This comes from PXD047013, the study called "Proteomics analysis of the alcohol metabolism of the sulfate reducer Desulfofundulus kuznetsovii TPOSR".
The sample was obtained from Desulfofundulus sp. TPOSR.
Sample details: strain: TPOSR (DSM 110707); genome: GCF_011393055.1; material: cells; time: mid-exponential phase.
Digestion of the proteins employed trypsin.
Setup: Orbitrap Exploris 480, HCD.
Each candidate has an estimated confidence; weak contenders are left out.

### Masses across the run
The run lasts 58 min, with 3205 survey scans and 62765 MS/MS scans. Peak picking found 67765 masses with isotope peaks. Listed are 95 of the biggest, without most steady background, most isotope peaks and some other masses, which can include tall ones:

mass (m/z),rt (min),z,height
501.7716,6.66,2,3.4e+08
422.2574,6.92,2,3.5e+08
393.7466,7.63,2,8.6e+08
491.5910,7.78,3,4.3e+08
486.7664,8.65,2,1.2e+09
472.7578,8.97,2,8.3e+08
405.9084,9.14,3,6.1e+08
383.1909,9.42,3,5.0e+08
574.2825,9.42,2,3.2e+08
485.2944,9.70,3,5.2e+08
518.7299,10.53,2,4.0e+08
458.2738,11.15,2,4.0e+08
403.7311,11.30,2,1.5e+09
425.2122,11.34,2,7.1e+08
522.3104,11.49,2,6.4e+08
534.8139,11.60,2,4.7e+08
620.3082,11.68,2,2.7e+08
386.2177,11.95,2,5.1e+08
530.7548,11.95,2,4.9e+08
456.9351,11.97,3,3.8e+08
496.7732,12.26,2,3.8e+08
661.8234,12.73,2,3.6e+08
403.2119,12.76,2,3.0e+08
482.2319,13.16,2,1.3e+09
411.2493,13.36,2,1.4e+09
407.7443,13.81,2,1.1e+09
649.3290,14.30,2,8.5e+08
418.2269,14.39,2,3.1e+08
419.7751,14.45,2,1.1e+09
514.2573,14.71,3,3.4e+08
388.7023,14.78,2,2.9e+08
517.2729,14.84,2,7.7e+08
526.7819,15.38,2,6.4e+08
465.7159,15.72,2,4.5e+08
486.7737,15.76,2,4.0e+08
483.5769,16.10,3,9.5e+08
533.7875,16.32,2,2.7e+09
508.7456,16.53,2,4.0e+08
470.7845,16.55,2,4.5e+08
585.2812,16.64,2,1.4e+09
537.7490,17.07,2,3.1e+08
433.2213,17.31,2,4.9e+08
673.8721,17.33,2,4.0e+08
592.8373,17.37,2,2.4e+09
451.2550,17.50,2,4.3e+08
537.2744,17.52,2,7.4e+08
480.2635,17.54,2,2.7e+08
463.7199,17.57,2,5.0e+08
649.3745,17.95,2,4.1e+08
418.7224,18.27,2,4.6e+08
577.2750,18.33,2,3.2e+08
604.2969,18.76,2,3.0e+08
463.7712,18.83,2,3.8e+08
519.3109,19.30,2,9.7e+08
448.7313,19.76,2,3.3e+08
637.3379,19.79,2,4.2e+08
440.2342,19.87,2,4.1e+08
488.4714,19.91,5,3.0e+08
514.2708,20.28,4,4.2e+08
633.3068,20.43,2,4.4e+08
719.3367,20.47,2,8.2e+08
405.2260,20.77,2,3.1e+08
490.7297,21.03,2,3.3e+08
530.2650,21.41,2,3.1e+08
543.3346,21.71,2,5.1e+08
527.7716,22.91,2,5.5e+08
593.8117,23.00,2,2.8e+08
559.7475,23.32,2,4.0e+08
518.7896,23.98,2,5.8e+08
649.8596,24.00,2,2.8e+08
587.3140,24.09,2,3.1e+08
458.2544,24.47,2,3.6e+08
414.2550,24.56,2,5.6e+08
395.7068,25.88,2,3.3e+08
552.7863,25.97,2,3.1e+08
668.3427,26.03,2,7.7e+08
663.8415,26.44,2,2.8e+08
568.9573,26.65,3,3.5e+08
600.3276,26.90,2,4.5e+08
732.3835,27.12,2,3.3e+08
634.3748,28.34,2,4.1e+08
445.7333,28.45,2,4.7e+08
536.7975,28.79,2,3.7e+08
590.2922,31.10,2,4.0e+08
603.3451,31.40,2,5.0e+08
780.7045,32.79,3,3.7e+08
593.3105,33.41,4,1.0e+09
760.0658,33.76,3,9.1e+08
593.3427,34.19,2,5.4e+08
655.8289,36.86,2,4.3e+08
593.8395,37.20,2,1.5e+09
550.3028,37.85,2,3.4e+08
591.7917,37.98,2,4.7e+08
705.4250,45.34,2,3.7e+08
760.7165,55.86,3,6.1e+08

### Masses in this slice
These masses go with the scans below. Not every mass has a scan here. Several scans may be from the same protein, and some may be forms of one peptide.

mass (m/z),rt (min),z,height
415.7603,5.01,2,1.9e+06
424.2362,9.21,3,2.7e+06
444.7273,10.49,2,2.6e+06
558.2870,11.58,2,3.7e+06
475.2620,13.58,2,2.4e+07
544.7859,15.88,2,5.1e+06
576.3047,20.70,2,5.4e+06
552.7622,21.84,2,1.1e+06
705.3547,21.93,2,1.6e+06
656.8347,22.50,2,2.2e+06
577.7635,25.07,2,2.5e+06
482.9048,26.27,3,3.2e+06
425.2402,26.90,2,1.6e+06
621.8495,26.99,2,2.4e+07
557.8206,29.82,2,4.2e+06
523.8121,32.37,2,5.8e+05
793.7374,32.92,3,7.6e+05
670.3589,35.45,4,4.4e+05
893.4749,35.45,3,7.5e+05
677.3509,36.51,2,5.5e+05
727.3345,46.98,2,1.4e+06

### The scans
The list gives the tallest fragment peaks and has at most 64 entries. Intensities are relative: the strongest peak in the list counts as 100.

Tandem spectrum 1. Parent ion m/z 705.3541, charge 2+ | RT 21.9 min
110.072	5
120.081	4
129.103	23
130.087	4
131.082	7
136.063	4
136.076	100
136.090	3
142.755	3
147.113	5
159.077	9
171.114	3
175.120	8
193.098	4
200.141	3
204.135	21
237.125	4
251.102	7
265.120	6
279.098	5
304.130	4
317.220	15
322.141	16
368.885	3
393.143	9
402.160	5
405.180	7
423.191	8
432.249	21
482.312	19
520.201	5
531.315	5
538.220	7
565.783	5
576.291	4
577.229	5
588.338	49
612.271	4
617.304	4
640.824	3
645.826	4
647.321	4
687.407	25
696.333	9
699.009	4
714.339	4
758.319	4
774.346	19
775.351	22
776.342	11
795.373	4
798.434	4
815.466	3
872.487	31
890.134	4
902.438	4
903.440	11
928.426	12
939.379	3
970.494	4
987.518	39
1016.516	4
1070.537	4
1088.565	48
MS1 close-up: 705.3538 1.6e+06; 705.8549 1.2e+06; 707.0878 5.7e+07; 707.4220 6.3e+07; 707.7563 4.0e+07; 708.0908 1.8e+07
Best match: TGYTDGQVGVDLGK 0.99
Protein: Thiosulfate reductase / polysulfide reductase chain A (SAMN02745219_00144, A0A1M6AHT1, Desulfofundulus thermosubterraneus)
Peak assignments: {"129.103": "y1-H2O+", "130.087": "y1-NH3+", "131.082": "a2+", "136.076": "immonium Y", "147.113": "y1+", "159.077": "b2+", "171.114": "internal-LG", "204.135": "y2+", "237.125": "internal-YT-CO", "265.120": "internal-YT", "304.130": "b3-H2O+", "317.220": "y3+", "322.141": "b3+", "405.180": "b4-H2O+", "423.191": "b4+", "432.249": "y4+", "520.201": "b5-H2O+", "531.315": "y5+", "538.220": "b5+", "577.229": "b6-H2O+", "588.338": "y6+", "645.826": "y13-H2O++", "687.407": "y7+", "798.434": "y8-NH3+", "815.466": "y8+", "872.487": "y9+", "970.494": "y10-NH3+", "987.518": "y10+", "1088.565": "y11+"}

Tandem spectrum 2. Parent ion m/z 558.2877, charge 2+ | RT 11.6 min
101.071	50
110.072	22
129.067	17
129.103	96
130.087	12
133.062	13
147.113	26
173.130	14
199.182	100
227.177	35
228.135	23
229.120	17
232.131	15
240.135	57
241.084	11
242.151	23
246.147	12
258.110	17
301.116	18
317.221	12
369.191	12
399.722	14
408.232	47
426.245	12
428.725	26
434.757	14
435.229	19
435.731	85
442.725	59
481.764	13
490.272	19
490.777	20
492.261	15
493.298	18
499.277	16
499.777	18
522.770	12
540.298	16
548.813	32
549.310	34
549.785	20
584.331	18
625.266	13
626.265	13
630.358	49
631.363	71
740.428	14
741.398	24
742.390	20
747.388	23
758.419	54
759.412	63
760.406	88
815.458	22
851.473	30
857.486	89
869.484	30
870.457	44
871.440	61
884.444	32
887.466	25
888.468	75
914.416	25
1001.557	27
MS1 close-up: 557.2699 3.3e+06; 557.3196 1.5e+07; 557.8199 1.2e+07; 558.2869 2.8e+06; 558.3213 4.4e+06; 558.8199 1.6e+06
Best match: AGGDPHLVHVN 0.99
Protein: Phosphoribosylformylglycinamidine synthase subunit PurQ (purQ, A0A1M6J4J2, Desulfofundulus thermosubterraneus)
Peak assignments: {"101.071": "a2+", "110.072": "immonium H", "129.067": "b2+", "133.062": "y1+", "232.131": "y2+", "301.116": "b4+", "369.191": "y3+", "399.722": "y7-NH3++", "408.232": "y7++", "442.725": "b9++", "492.261": "b10++", "522.770": "y10++", "747.388": "b8+", "815.458": "y7+", "884.444": "b9+"}

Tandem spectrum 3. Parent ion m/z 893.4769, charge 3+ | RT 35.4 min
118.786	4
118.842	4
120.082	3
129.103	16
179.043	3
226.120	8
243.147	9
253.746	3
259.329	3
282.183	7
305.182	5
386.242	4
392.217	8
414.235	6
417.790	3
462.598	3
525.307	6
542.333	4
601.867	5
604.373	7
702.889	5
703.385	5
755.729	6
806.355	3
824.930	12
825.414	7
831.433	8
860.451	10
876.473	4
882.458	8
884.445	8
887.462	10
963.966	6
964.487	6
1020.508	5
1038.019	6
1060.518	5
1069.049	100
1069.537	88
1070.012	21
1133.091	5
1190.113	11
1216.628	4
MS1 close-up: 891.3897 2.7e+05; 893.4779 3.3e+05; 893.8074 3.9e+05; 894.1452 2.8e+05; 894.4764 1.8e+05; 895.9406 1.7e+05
Best match: VSLNKPIYDEDSDRTLLDVISGTK 0.90
Protein: RNA polymerase sporulation sigma factor SigH (sigH, A0A6N7IPI5, Desulfofundulus thermobenzoicus)
Peak assignments: {"129.103": "y1-H2O+", "243.147": "internal-NK", "282.183": "b3-H2O+", "305.182": "y3+", "386.242": "a4+", "392.217": "y4+", "414.235": "b4+", "525.307": "b5-NH3+", "542.333": "b5+", "601.867": "y11++", "604.373": "y6+", "702.889": "y13++", "703.385": "y13++ 13C", "824.930": "y15++", "831.433": "y22+++", "860.451": "y23+++", "882.458": "y16++", "887.462": "precursor-H2O+++", "963.966": "y17++", "1020.508": "y18++", "1038.019": "b18++", "1060.518": "y19-NH3++", "1069.049": "y19++", "1133.091": "y20++", "1190.113": "y21++"}

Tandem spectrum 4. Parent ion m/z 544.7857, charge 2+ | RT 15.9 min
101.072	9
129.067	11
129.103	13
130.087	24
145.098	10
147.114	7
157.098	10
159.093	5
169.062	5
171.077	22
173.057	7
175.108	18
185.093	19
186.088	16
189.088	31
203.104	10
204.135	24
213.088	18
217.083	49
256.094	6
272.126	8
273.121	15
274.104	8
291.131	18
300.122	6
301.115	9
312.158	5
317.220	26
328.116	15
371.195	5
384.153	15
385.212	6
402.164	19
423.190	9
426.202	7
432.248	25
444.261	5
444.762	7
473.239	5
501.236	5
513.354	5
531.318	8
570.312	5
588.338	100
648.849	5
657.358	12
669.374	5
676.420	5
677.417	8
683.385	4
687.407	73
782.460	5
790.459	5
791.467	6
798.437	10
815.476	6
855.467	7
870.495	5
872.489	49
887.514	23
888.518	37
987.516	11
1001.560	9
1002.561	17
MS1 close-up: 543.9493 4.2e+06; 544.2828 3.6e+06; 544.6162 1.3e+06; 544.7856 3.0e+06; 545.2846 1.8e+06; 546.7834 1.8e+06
Compared with scan 1, the neutral mass is about 321.14 Da lighter. The peaks in common include that scan's y2+, y3+, y4+, y5+, y6+, y7+, y9+ and y10+. Shifted by that mass: that scan's b5+ to 217.083 (b2+ here).
Best match: TDGQVGVDLGK 0.99
Protein: Thiosulfate reductase / polysulfide reductase chain A (SAMN02745219_00144, A0A1M6AHT1, Desulfofundulus thermosubterraneus)
Peak assignments: {"101.072": "immonium Q", "129.103": "y1-H2O+", "130.087": "y1-NH3+", "147.114": "y1+", "157.098": "internal-VG", "173.057": "internal-DG", "186.088": "internal-GQ", "189.088": "a2+", "204.135": "y2+", "217.083": "b2+", "256.094": "b3-H2O+", "272.126": "internal-GVD", "274.104": "b3+", "301.115": "internal-DGQ", "317.220": "y3+", "371.195": "internal-VGVD", "384.153": "b4-H2O+", "385.212": "internal-GVDL", "402.164": "b4+", "432.248": "y4+", "473.239": "a5+", "501.236": "b5+", "531.318": "y5+", "588.338": "y6+", "687.407": "y7+", "798.437": "y8-NH3+", "855.467": "y9-NH3+", "872.489": "y9+", "987.516": "y10+"}

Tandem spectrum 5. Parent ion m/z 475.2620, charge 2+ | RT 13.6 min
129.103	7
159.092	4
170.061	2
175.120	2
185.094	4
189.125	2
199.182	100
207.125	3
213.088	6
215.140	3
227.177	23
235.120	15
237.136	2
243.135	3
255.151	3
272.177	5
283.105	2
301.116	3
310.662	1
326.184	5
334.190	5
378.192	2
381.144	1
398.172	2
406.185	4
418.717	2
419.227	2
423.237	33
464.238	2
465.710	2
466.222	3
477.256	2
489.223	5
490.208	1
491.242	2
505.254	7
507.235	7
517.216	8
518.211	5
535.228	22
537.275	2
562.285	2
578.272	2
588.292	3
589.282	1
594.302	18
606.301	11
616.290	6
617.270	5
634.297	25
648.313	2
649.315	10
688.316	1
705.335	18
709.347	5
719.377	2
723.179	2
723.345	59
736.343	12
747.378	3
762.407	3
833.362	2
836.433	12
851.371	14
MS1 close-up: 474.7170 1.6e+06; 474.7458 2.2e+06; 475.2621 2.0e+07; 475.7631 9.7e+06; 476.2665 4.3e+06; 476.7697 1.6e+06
Best match: LIEGNPHVA 0.99
Protein: Thiosulfate reductase / polysulfide reductase chain A (SAMN02745219_00144, A0A1M6AHT1, Desulfofundulus thermosubterraneus)
Peak assignments: {"189.125": "y2+", "199.182": "a2+", "207.125": "internal-PH-CO", "215.140": "internal-IE-CO", "227.177": "b2+", "235.120": "internal-PH", "237.136": "internal-HV", "243.135": "internal-IE", "283.105": "internal-EGN-H2O", "301.116": "internal-EGN", "326.184": "y3+", "334.190": "internal-PHV", "398.172": "internal-EGNP", "406.185": "internal-GNPH", "418.717": "y8++", "423.237": "y4+", "537.275": "y5+", "594.302": "y6+", "705.335": "y7-H2O+", "723.345": "y7+", "836.433": "y8+"}

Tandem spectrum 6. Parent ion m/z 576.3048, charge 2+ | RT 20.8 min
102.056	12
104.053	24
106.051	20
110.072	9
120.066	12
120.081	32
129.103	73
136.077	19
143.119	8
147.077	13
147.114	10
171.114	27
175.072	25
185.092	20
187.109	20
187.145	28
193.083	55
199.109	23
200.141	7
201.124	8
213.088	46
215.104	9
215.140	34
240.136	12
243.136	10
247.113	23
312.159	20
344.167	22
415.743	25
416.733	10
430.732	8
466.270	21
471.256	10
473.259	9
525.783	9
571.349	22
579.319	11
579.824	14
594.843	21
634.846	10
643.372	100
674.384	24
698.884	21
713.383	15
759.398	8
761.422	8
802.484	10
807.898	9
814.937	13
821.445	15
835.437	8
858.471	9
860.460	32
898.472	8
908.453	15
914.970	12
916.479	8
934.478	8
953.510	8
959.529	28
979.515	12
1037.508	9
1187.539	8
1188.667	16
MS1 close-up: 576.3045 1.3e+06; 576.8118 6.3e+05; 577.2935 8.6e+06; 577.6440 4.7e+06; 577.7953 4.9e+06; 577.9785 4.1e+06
Best match: TPSGKIEFVSS 0.99
Protein: Thiosulfate reductase / polysulfide reductase chain A (SAMN02745219_00144, A0A1M6AHT1, Desulfofundulus thermosubterraneus)
Peak assignments: {"102.056": "immonium E", "106.051": "y1+", "120.081": "immonium F", "171.114": "a2+", "175.072": "y2-H2O+", "193.083": "y2+", "199.109": "b2+", "430.732": "b8++", "471.256": "b5+", "525.783": "y10++", "713.383": "b7+", "860.460": "b8+", "953.510": "y9+", "959.529": "b9+"}

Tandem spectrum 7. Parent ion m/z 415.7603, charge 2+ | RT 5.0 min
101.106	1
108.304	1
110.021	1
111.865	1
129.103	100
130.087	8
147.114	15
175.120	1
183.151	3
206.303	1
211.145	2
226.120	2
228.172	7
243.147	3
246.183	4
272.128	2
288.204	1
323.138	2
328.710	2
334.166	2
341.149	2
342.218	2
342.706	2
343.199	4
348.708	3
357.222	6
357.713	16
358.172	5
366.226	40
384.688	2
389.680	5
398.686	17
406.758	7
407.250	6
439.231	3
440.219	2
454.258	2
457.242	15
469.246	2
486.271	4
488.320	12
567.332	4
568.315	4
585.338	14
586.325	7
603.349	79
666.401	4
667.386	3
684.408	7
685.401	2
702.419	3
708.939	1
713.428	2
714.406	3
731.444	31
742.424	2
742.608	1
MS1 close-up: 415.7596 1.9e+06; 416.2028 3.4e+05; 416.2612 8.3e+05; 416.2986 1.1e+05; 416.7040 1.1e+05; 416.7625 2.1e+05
Best match: VKDNKVK 0.85
Protein: Copper amine oxidase-like N-terminal domain-containing protein (GFC01_14915, A0A6N7IWI9, Desulfofundulus thermobenzoicus)
Peak assignments: {"101.106": "immonium K", "129.103": "y1-H2O+", "130.087": "y1-NH3+", "147.114": "y1+", "211.145": "b2-NH3+", "228.172": "b2+", "243.147": "internal-NK", "246.183": "y2+", "342.218": "internal-NKV", "342.706": "b6++", "343.199": "b3+", "357.222": "y6-H2O++", "357.713": "y6-NH3++", "358.172": "internal-KDN", "366.226": "y6++", "406.758": "precursor-H2O++", "407.250": "precursor-NH3++", "439.231": "b4-H2O+", "440.219": "b4-NH3+", "457.242": "b4+", "486.271": "internal-KDNK", "488.320": "y4+", "567.332": "b5-H2O+", "568.315": "b5-NH3+", "585.338": "b5+", "586.325": "y5-NH3+", "603.349": "y5+", "666.401": "b6-H2O+", "667.386": "b6-NH3+", "684.408": "b6+", "713.428": "y6-H2O+", "731.444": "y6+"}

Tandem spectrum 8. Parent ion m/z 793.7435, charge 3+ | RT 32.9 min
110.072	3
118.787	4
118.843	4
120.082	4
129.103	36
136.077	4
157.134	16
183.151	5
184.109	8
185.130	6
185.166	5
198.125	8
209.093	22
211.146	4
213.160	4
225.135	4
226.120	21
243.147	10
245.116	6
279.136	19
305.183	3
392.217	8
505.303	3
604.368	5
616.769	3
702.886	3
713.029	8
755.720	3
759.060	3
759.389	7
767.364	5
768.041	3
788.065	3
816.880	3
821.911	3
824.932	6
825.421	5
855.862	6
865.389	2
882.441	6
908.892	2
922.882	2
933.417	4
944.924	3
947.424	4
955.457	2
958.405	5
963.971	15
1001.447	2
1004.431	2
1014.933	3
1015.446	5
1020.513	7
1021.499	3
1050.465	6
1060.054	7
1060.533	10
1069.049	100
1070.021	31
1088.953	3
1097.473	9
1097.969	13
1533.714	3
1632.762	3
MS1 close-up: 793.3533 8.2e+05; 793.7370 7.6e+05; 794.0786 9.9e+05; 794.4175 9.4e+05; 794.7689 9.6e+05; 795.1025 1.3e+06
Relative to scan 3, this peptide measures about 299.20 Da lighter. Shared peaks include scan 3's y4+, y6+, y13++, y15++, y16++, y17++, y18++ and y19++.
Best match: NKPIYDEDSDRTLLDVISGTK 0.99
Protein: RNA polymerase sporulation sigma factor SigH (sigH, A0A6N7IPI5, Desulfofundulus thermobenzoicus)
Peak assignments: {"129.103": "y1-H2O+", "136.077": "immonium Y", "183.151": "internal-PI-CO", "185.166": "internal-VI-CO", "211.146": "internal-PI", "213.160": "internal-VI", "225.135": "b2-H2O+", "226.120": "b2-NH3+", "243.147": "b2+", "305.183": "y3+", "392.217": "y4+", "505.303": "y5+", "604.368": "y6+", "702.886": "y13++", "713.029": "y19+++", "788.065": "precursor-NH3+++", "821.911": "b14-H2O++", "824.932": "y15++", "882.441": "y16++", "955.457": "y17-NH3++", "958.405": "b8-NH3+", "963.971": "y17++", "1020.513": "y18++", "1060.054": "y19-H2O++", "1060.533": "y19-NH3++", "1069.049": "y19++"}

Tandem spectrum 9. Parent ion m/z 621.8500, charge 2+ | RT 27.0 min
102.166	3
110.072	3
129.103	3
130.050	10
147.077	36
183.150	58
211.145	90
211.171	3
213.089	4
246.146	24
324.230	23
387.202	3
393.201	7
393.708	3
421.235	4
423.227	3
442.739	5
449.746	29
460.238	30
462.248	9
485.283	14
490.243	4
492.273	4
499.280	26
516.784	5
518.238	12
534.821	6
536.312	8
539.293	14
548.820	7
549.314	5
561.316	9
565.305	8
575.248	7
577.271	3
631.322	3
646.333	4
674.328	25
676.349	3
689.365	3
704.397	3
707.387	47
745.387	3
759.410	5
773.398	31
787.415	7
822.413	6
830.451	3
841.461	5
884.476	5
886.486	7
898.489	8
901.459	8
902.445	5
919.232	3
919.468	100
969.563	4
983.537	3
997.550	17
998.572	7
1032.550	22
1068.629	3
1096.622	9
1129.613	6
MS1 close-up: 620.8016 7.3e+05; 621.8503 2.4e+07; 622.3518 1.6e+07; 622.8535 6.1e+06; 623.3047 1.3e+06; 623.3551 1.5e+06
Best match: LPLPDPAHGVVQ 0.99
Protein: Thiosulfate reductase / polysulfide reductase chain A (SAMN02745219_00144, A0A1M6AHT1, Desulfofundulus thermosubterraneus)
Peak assignments: {"110.072": "immonium H", "130.050": "y1-NH3+", "147.077": "y1+", "183.150": "a2+", "211.145": "b2+", "213.089": "internal-PD", "246.146": "y2+", "324.230": "b3+", "421.235": "b8++", "423.227": "internal-PLPD", "449.746": "b9++", "460.238": "y9++", "462.248": "internal-PAHGV", "499.280": "b10++", "516.784": "y10++", "518.238": "internal-PDPAH", "536.312": "b5+", "539.293": "y5+", "548.820": "b11++", "561.316": "internal-PAHGVV", "565.305": "y11++", "704.397": "b7+", "707.387": "y7+", "822.413": "y8+", "841.461": "b8+", "898.489": "b9+", "901.459": "y9-H2O+", "902.445": "y9-NH3+", "919.468": "y9+", "969.563": "a10+", "997.550": "b10+", "1032.550": "y10+", "1068.629": "a11+", "1096.622": "b11+", "1129.613": "y11+"}

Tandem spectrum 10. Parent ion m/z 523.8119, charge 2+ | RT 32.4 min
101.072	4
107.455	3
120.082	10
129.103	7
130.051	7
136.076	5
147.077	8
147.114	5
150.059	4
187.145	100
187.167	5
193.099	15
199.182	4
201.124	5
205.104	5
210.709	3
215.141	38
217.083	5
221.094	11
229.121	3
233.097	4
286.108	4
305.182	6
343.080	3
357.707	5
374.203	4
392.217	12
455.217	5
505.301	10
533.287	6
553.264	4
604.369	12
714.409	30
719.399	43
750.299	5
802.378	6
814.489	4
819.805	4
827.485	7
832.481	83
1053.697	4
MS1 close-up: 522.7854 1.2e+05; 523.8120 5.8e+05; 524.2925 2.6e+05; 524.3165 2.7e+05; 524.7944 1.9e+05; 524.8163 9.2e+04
Compared with scan 8, this peptide measures about 1332.60 Da lighter. Shared peaks include scan 8's y3+, y4+, y5+ and y6+.
Best match: TLLDVISGTK 0.99
Protein: RNA polymerase sporulation sigma factor SigH (sigH, A0A6N7IPI5, Desulfofundulus thermobenzoicus)
Peak assignments: {"129.103": "y1-H2O+", "147.114": "y1+", "187.145": "a2+", "201.124": "internal-IS", "215.141": "b2+", "229.121": "internal-LD", "305.182": "y3+", "374.203": "y4-H2O+", "392.217": "y4+", "505.301": "y5+", "604.369": "y6+", "719.399": "y7+", "832.481": "y8+"}

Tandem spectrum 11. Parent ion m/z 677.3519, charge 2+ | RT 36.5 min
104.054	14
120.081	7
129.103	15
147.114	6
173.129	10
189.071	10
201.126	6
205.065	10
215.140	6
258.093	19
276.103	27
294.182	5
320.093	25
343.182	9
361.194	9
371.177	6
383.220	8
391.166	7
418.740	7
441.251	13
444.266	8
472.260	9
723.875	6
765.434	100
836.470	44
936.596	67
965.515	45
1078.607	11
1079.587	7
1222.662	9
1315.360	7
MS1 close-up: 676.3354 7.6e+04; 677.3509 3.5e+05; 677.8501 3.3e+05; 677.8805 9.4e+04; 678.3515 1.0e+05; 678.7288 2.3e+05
Best match: MGSIEAPGGLFFK 0.99
Protein: Thiosulfate reductase / polysulfide reductase chain A (SAMN02745219_00144, A0A1M6AHT1, Desulfofundulus thermosubterraneus)
Peak assignments: {"104.054": "immonium M", "120.081": "immonium F", "129.103": "y1-H2O+", "147.114": "y1+", "173.129": "internal-SI-CO", "189.071": "b2+", "201.126": "internal-SI", "258.093": "b3-H2O+", "276.103": "b3+", "294.182": "y2+", "371.177": "b4-H2O+", "383.220": "y7++", "418.740": "y8++", "441.251": "y3+", "472.260": "internal-PGGLF", "765.434": "y7+", "836.470": "y8+", "965.515": "y9+", "1078.607": "y10+", "1222.662": "y12+"}

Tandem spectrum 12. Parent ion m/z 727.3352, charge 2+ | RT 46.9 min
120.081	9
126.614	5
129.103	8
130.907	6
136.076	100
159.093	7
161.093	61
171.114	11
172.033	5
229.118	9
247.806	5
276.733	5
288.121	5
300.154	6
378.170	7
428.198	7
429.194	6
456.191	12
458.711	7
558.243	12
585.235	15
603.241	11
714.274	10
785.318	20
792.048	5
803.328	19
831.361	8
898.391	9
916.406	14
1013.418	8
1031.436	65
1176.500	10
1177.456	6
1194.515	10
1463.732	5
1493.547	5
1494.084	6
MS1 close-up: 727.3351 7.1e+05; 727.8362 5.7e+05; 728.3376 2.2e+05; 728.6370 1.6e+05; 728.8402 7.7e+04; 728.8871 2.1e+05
Best match: EASWEEALDYVAA 0.99
Protein: Thiosulfate reductase / polysulfide reductase chain A (SAMN02745219_00144, A0A1M6AHT1, Desulfofundulus thermosubterraneus)
Peak assignments: {"136.076": "immonium Y", "159.093": "immonium W", "161.093": "y2+", "171.114": "internal-VA", "229.118": "internal-LD", "288.121": "b3+", "378.170": "internal-DYV", "456.191": "b4-H2O+", "585.235": "b5-H2O+", "603.241": "b5+", "714.274": "b6-H2O+", "785.318": "b7-H2O+", "803.328": "b7+", "898.391": "b8-H2O+", "916.406": "b8+", "1013.418": "b9-H2O+", "1031.436": "b9+", "1176.500": "b10-H2O+", "1194.515": "b10+"}

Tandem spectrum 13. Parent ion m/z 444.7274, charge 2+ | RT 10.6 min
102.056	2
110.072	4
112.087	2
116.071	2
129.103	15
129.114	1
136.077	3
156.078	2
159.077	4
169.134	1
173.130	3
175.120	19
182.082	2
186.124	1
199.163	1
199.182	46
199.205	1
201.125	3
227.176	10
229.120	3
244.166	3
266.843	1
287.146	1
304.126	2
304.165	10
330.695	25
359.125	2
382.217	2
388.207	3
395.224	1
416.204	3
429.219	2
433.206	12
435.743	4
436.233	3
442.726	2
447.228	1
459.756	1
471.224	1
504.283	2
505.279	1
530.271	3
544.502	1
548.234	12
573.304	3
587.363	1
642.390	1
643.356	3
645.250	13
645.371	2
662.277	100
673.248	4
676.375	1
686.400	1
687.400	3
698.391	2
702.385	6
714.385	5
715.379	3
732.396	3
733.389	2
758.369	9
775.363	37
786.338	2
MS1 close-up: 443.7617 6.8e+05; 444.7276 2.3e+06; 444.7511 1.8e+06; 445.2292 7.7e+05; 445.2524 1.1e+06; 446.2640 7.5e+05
Best match: LLNDEER 0.99
Protein: Thiosulfate reductase / polysulfide reductase chain A (SAMN02745219_00144, A0A1M6AHT1, Desulfofundulus thermosubterraneus)
Peak assignments: {"102.056": "immonium E", "112.087": "immonium R-NH3", "129.114": "immonium R", "175.120": "y1+", "199.182": "a2+", "227.176": "b2+", "304.165": "y2+", "433.206": "y3+", "548.234": "y4+", "645.250": "y5-NH3+", "662.277": "y5+", "775.363": "y6+"}

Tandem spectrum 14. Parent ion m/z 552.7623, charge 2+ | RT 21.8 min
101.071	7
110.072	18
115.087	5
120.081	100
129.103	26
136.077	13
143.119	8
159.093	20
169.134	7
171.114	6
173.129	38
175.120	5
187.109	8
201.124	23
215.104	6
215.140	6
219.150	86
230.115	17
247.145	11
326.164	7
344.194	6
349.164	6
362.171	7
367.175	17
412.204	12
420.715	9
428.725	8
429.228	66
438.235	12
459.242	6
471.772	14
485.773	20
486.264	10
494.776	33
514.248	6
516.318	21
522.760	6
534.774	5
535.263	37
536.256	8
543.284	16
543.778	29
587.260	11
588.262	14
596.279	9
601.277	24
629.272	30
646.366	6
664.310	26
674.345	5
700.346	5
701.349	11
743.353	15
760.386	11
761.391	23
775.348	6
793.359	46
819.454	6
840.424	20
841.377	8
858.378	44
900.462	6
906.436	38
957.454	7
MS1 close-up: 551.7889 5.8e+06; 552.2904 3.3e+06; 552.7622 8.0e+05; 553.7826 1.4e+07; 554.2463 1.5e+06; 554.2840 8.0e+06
Best match: FVDFTQHPN 0.85
Protein: Phosphoribosylformylglycinamidine synthase subunit PurQ (purQ, A0A1M6J4J2, Desulfofundulus thermosubterraneus)
Peak assignments: {"101.071": "immonium Q", "110.072": "immonium H", "120.081": "immonium F", "219.150": "a2+", "230.115": "y2+", "247.145": "b2+", "349.164": "y3-H2O+", "362.171": "b3+", "367.175": "y3+", "514.248": "internal-FTQH", "596.279": "y5+", "743.353": "y6+", "858.378": "y7+", "957.454": "y8+"}

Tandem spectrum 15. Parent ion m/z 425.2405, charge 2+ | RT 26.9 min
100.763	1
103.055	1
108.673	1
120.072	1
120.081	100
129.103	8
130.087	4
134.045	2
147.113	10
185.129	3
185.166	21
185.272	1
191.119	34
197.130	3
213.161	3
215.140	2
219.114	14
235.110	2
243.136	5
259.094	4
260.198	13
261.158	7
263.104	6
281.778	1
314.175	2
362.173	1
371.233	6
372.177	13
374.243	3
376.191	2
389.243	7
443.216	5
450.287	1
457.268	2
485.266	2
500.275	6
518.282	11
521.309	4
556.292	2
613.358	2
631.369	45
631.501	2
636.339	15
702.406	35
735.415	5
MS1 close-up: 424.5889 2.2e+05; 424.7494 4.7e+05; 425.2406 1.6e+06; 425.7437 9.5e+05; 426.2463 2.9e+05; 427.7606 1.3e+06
Best match: FALEELK 0.99
Protein: Amino acid/amide ABC transporter substrate-binding protein, HAAT family (SAMN02745219_00937, A0A1M6DJ32, Desulfofundulus thermosubterraneus)
Peak assignments: {"120.081": "immonium F", "129.103": "y1-H2O+", "130.087": "y1-NH3+", "147.113": "y1+", "185.129": "internal-AL", "191.119": "a2+", "215.140": "internal-LE-CO", "219.114": "b2+", "243.136": "internal-LE", "259.094": "internal-EE", "260.198": "y2+", "314.175": "internal-ALE", "371.233": "y3-H2O+", "372.177": "internal-LEE", "389.243": "y3+", "443.216": "internal-ALEE", "485.266": "internal-LEEL", "500.275": "y4-H2O+", "518.282": "y4+", "613.358": "y5-H2O+", "631.369": "y5+", "702.406": "y6+"}

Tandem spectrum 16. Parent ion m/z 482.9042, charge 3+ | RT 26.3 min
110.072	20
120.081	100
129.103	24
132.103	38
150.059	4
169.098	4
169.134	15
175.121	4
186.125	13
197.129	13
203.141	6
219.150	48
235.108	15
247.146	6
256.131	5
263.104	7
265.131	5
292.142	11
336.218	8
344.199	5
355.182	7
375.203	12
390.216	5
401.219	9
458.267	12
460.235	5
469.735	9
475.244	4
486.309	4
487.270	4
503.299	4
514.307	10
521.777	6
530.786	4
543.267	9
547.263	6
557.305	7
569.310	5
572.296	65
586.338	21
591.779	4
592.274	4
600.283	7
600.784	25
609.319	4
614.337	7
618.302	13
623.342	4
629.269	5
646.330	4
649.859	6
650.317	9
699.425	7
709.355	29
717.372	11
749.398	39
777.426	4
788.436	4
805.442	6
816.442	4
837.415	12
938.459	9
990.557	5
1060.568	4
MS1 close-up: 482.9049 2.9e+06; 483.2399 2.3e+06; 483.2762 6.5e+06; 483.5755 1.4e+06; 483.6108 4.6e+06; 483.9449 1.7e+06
Against scan 14, this peptide measures about 342.18 Da heavier. Shared peaks include scan 14's b2+. Moved by the same mass: that scan's y2+ to 572.296 (y4+ here), y3+ to 709.355 (y5+ here), y5+ to 938.459 (y7+ here).
Best match: FVDFTQHPNWR 0.99
Protein: Phosphoribosylformylglycinamidine synthase subunit PurQ (purQ, A0A1M6J4J2, Desulfofundulus thermosubterraneus)
Peak assignments: {"110.072": "immonium H", "120.081": "immonium F", "175.121": "y1+", "219.150": "a2+", "235.108": "internal-DF-CO", "247.146": "b2+", "263.104": "internal-DF", "355.182": "y5++", "469.735": "y7++", "475.244": "y3+", "543.267": "y8++", "572.296": "y4+", "591.779": "y9-H2O++", "592.274": "b5-H2O+", "600.784": "y9++", "650.317": "y10++", "709.355": "y5+", "837.415": "y6+", "938.459": "y7+"}

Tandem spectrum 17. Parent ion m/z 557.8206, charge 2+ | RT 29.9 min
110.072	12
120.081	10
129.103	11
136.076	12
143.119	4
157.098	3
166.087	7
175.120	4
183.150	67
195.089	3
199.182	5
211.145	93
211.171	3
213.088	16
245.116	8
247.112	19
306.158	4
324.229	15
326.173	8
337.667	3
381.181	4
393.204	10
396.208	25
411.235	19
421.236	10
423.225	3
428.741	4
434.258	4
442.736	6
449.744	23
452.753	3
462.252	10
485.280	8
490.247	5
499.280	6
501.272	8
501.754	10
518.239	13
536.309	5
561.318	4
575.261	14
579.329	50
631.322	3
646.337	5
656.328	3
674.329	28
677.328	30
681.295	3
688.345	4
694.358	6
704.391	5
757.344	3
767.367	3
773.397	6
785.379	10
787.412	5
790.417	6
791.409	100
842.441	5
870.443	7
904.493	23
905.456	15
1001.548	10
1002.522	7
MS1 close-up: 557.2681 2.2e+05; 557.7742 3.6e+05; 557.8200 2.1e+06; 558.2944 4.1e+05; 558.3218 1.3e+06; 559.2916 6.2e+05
Against scan 9, the neutral mass is about 128.06 Da lighter. The peaks in common include scan 9's b2+, b3+, b5+, b8++, b9++ and b10++. Moved by the same mass, divided by the ion's charge: that scan's y5+ to 411.235 (y4+ here), y7+ to 579.329 (y6+ here), y8+ to 694.358 (y7+ here), y9+ to 791.409 (y8+ here), y9++ to 396.208 (y8++ here).
Best match: LPLPDPAHGVV 0.99
Protein: Thiosulfate reductase / polysulfide reductase chain A (SAMN02745219_00144, A0A1M6AHT1, Desulfofundulus thermosubterraneus)
Peak assignments: {"110.072": "immonium H", "129.103": "internal-GV-CO", "157.098": "internal-GV", "183.150": "a2+", "195.089": "internal-HG", "211.145": "b2+", "213.088": "internal-PD", "306.158": "internal-PAH", "324.229": "b3+", "326.173": "internal-LPD", "381.181": "internal-PDPA", "396.208": "y8++", "411.235": "y4+", "421.236": "b8++", "423.225": "internal-PLPD", "449.744": "b9++", "452.753": "y9++", "499.280": "b10++", "501.272": "y10++", "518.239": "internal-PDPAH", "536.309": "b5+", "575.261": "internal-PDPAHG", "579.329": "y6+", "694.358": "y7+", "773.397": "y8-H2O+", "791.409": "y8+", "904.493": "y9+", "1001.548": "y10+"}

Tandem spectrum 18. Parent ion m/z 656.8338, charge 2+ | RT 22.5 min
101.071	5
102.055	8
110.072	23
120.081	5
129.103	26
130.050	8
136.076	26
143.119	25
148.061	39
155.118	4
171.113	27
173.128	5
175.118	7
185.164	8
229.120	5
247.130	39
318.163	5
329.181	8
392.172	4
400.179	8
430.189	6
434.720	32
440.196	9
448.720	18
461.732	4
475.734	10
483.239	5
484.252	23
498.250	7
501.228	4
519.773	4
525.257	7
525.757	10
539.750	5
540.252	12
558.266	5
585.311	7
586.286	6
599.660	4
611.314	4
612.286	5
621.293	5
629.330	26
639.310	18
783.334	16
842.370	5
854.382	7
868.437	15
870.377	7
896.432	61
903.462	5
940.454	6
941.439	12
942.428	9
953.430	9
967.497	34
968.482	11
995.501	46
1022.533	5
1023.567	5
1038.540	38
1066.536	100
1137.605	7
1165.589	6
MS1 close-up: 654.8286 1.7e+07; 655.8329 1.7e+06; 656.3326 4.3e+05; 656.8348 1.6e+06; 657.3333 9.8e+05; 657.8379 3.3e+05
Best match: YYREGNLVAVE 0.99
Protein: Copper amine oxidase-like N-terminal domain-containing protein (GFC01_14915, A0A6N7IWI9, Desulfofundulus thermobenzoicus)
Peak assignments: {"102.055": "immonium E", "130.050": "y1-H2O+", "136.076": "immonium Y", "143.119": "internal-VA-CO", "148.061": "y1+", "171.113": "internal-VA", "229.120": "y2-H2O+", "247.130": "y2+", "318.163": "y3+", "392.172": "b6++", "440.196": "b7-NH3++", "448.720": "b7++", "483.239": "b3+", "498.250": "b8++", "525.257": "b9-NH3++", "612.286": "b4+", "783.334": "b6+", "868.437": "a7+", "896.432": "b7+", "967.497": "a8+", "995.501": "b8+", "1038.540": "a9+", "1066.536": "b9+", "1137.605": "a10+", "1165.589": "b10+"}

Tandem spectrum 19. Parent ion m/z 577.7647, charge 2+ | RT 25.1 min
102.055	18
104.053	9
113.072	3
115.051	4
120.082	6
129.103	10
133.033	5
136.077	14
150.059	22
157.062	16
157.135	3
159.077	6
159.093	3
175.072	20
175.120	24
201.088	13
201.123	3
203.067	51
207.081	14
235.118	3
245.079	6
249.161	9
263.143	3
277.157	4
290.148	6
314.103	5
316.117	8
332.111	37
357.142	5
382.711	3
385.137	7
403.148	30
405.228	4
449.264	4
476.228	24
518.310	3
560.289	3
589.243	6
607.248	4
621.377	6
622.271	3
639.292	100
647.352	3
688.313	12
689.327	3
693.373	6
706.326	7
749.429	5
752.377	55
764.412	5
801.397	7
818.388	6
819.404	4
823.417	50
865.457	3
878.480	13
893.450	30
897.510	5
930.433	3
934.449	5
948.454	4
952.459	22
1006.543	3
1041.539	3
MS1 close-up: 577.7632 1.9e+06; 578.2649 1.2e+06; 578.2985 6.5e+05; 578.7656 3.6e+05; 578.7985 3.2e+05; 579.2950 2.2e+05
Best match: SDEAIYWDR 0.99
Protein: Thiosulfate reductase / polysulfide reductase chain A (SAMN02745219_00144, A0A1M6AHT1, Desulfofundulus thermosubterraneus)
Peak assignments: {"102.055": "immonium E", "136.077": "immonium Y", "159.093": "immonium W", "175.072": "a2+", "175.120": "y1+", "201.088": "internal-EA", "203.067": "b2+", "245.079": "internal-DE", "249.161": "internal-IY-CO", "277.157": "internal-IY", "290.148": "y2+", "314.103": "b3-H2O+", "316.117": "internal-DEA", "332.111": "b3+", "385.137": "b4-H2O+", "403.148": "b4+", "476.228": "y3+", "622.271": "y4-NH3+", "639.292": "y4+", "752.377": "y5+", "823.417": "y6+", "934.449": "y7-H2O+", "952.459": "y7+"}

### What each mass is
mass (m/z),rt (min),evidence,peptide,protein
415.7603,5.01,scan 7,VKDNKVK,Copper amine oxidase-like N-terminal domain-containing protein (A0A6N7IWI9)
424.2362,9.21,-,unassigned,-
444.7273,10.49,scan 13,LLNDEER,Thiosulfate reductase / polysulfide reductase chain A (A0A1M6AHT1)
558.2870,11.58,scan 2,AGGDPHLVHVN,purQ
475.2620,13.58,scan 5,LIEGNPHVA,Thiosulfate reductase / polysulfide reductase chain A (A0A1M6AHT1)
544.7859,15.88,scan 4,TDGQVGVDLGK,Thiosulfate reductase / polysulfide reductase chain A (A0A1M6AHT1)
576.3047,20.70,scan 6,TPSGKIEFVSS,Thiosulfate reductase / polysulfide reductase chain A (A0A1M6AHT1)
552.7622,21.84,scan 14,FVDFTQHPN,purQ
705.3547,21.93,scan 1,TGYTDGQVGVDLGK,Thiosulfate reductase / polysulfide reductase chain A (A0A1M6AHT1)
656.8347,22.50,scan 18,YYREGNLVAVE,Copper amine oxidase-like N-terminal domain-containing protein (A0A6N7IWI9)
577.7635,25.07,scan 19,SDEAIYWDR,Thiosulfate reductase / polysulfide reductase chain A (A0A1M6AHT1)
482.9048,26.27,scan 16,FVDFTQHPNWR,purQ
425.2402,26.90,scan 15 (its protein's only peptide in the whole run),FALEELK,"Amino acid/amide ABC transporter substrate-binding protein, HAAT family (A0A1M6DJ32) (rests on one peptide)"
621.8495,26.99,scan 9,LPLPDPAHGVVQ,Thiosulfate reductase / polysulfide reductase chain A (A0A1M6AHT1)
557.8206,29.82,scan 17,LPLPDPAHGVV,Thiosulfate reductase / polysulfide reductase chain A (A0A1M6AHT1)
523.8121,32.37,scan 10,TLLDVISGTK,sigH
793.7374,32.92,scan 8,NKPIYDEDSDRTLLDVISGTK,sigH
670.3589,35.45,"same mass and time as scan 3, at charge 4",VSLNKPIYDEDSDRTLLDVISGTK,sigH
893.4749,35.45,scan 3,VSLNKPIYDEDSDRTLLDVISGTK,sigH
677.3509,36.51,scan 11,MGSIEAPGGLFFK,Thiosulfate reductase / polysulfide reductase chain A (A0A1M6AHT1)
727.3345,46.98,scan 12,EASWEEALDYVAA,Thiosulfate reductase / polysulfide reductase chain A (A0A1M6AHT1)

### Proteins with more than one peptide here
- Scans 1, 4, 5, 6, 9, 11, 12, 13, 17 and 19: 10 peptides of Thiosulfate reductase / polysulfide reductase chain A (SAMN02745219_00144, A0A1M6AHT1, Desulfofundulus thermosubterraneus). These scans cover residues 28-36, 52-58, 76-88, 146-159, 314-326, 361-372, 521-529 and 537-547 of its 694 residues.
- Scans 2, 14 and 16: 3 peptides of Phosphoribosylformylglycinamidine synthase subunit PurQ (purQ, A0A1M6J4J2, Desulfofundulus thermosubterraneus). These scans cover residues 27-37 and 226-236 of its 259 residues.
- Scans 3, 8 and 10: 3 peptides of RNA polymerase sporulation sigma factor SigH (sigH, A0A6N7IPI5, Desulfofundulus thermobenzoicus). These scans cover residues 115-138 of its 214 residues.
- Scans 7 and 18: 2 peptides of Copper amine oxidase-like N-terminal domain-containing protein (GFC01_14915, A0A6N7IWI9, Desulfofundulus thermobenzoicus). These scans cover residues 207-213 and 311-321 of its 321 residues.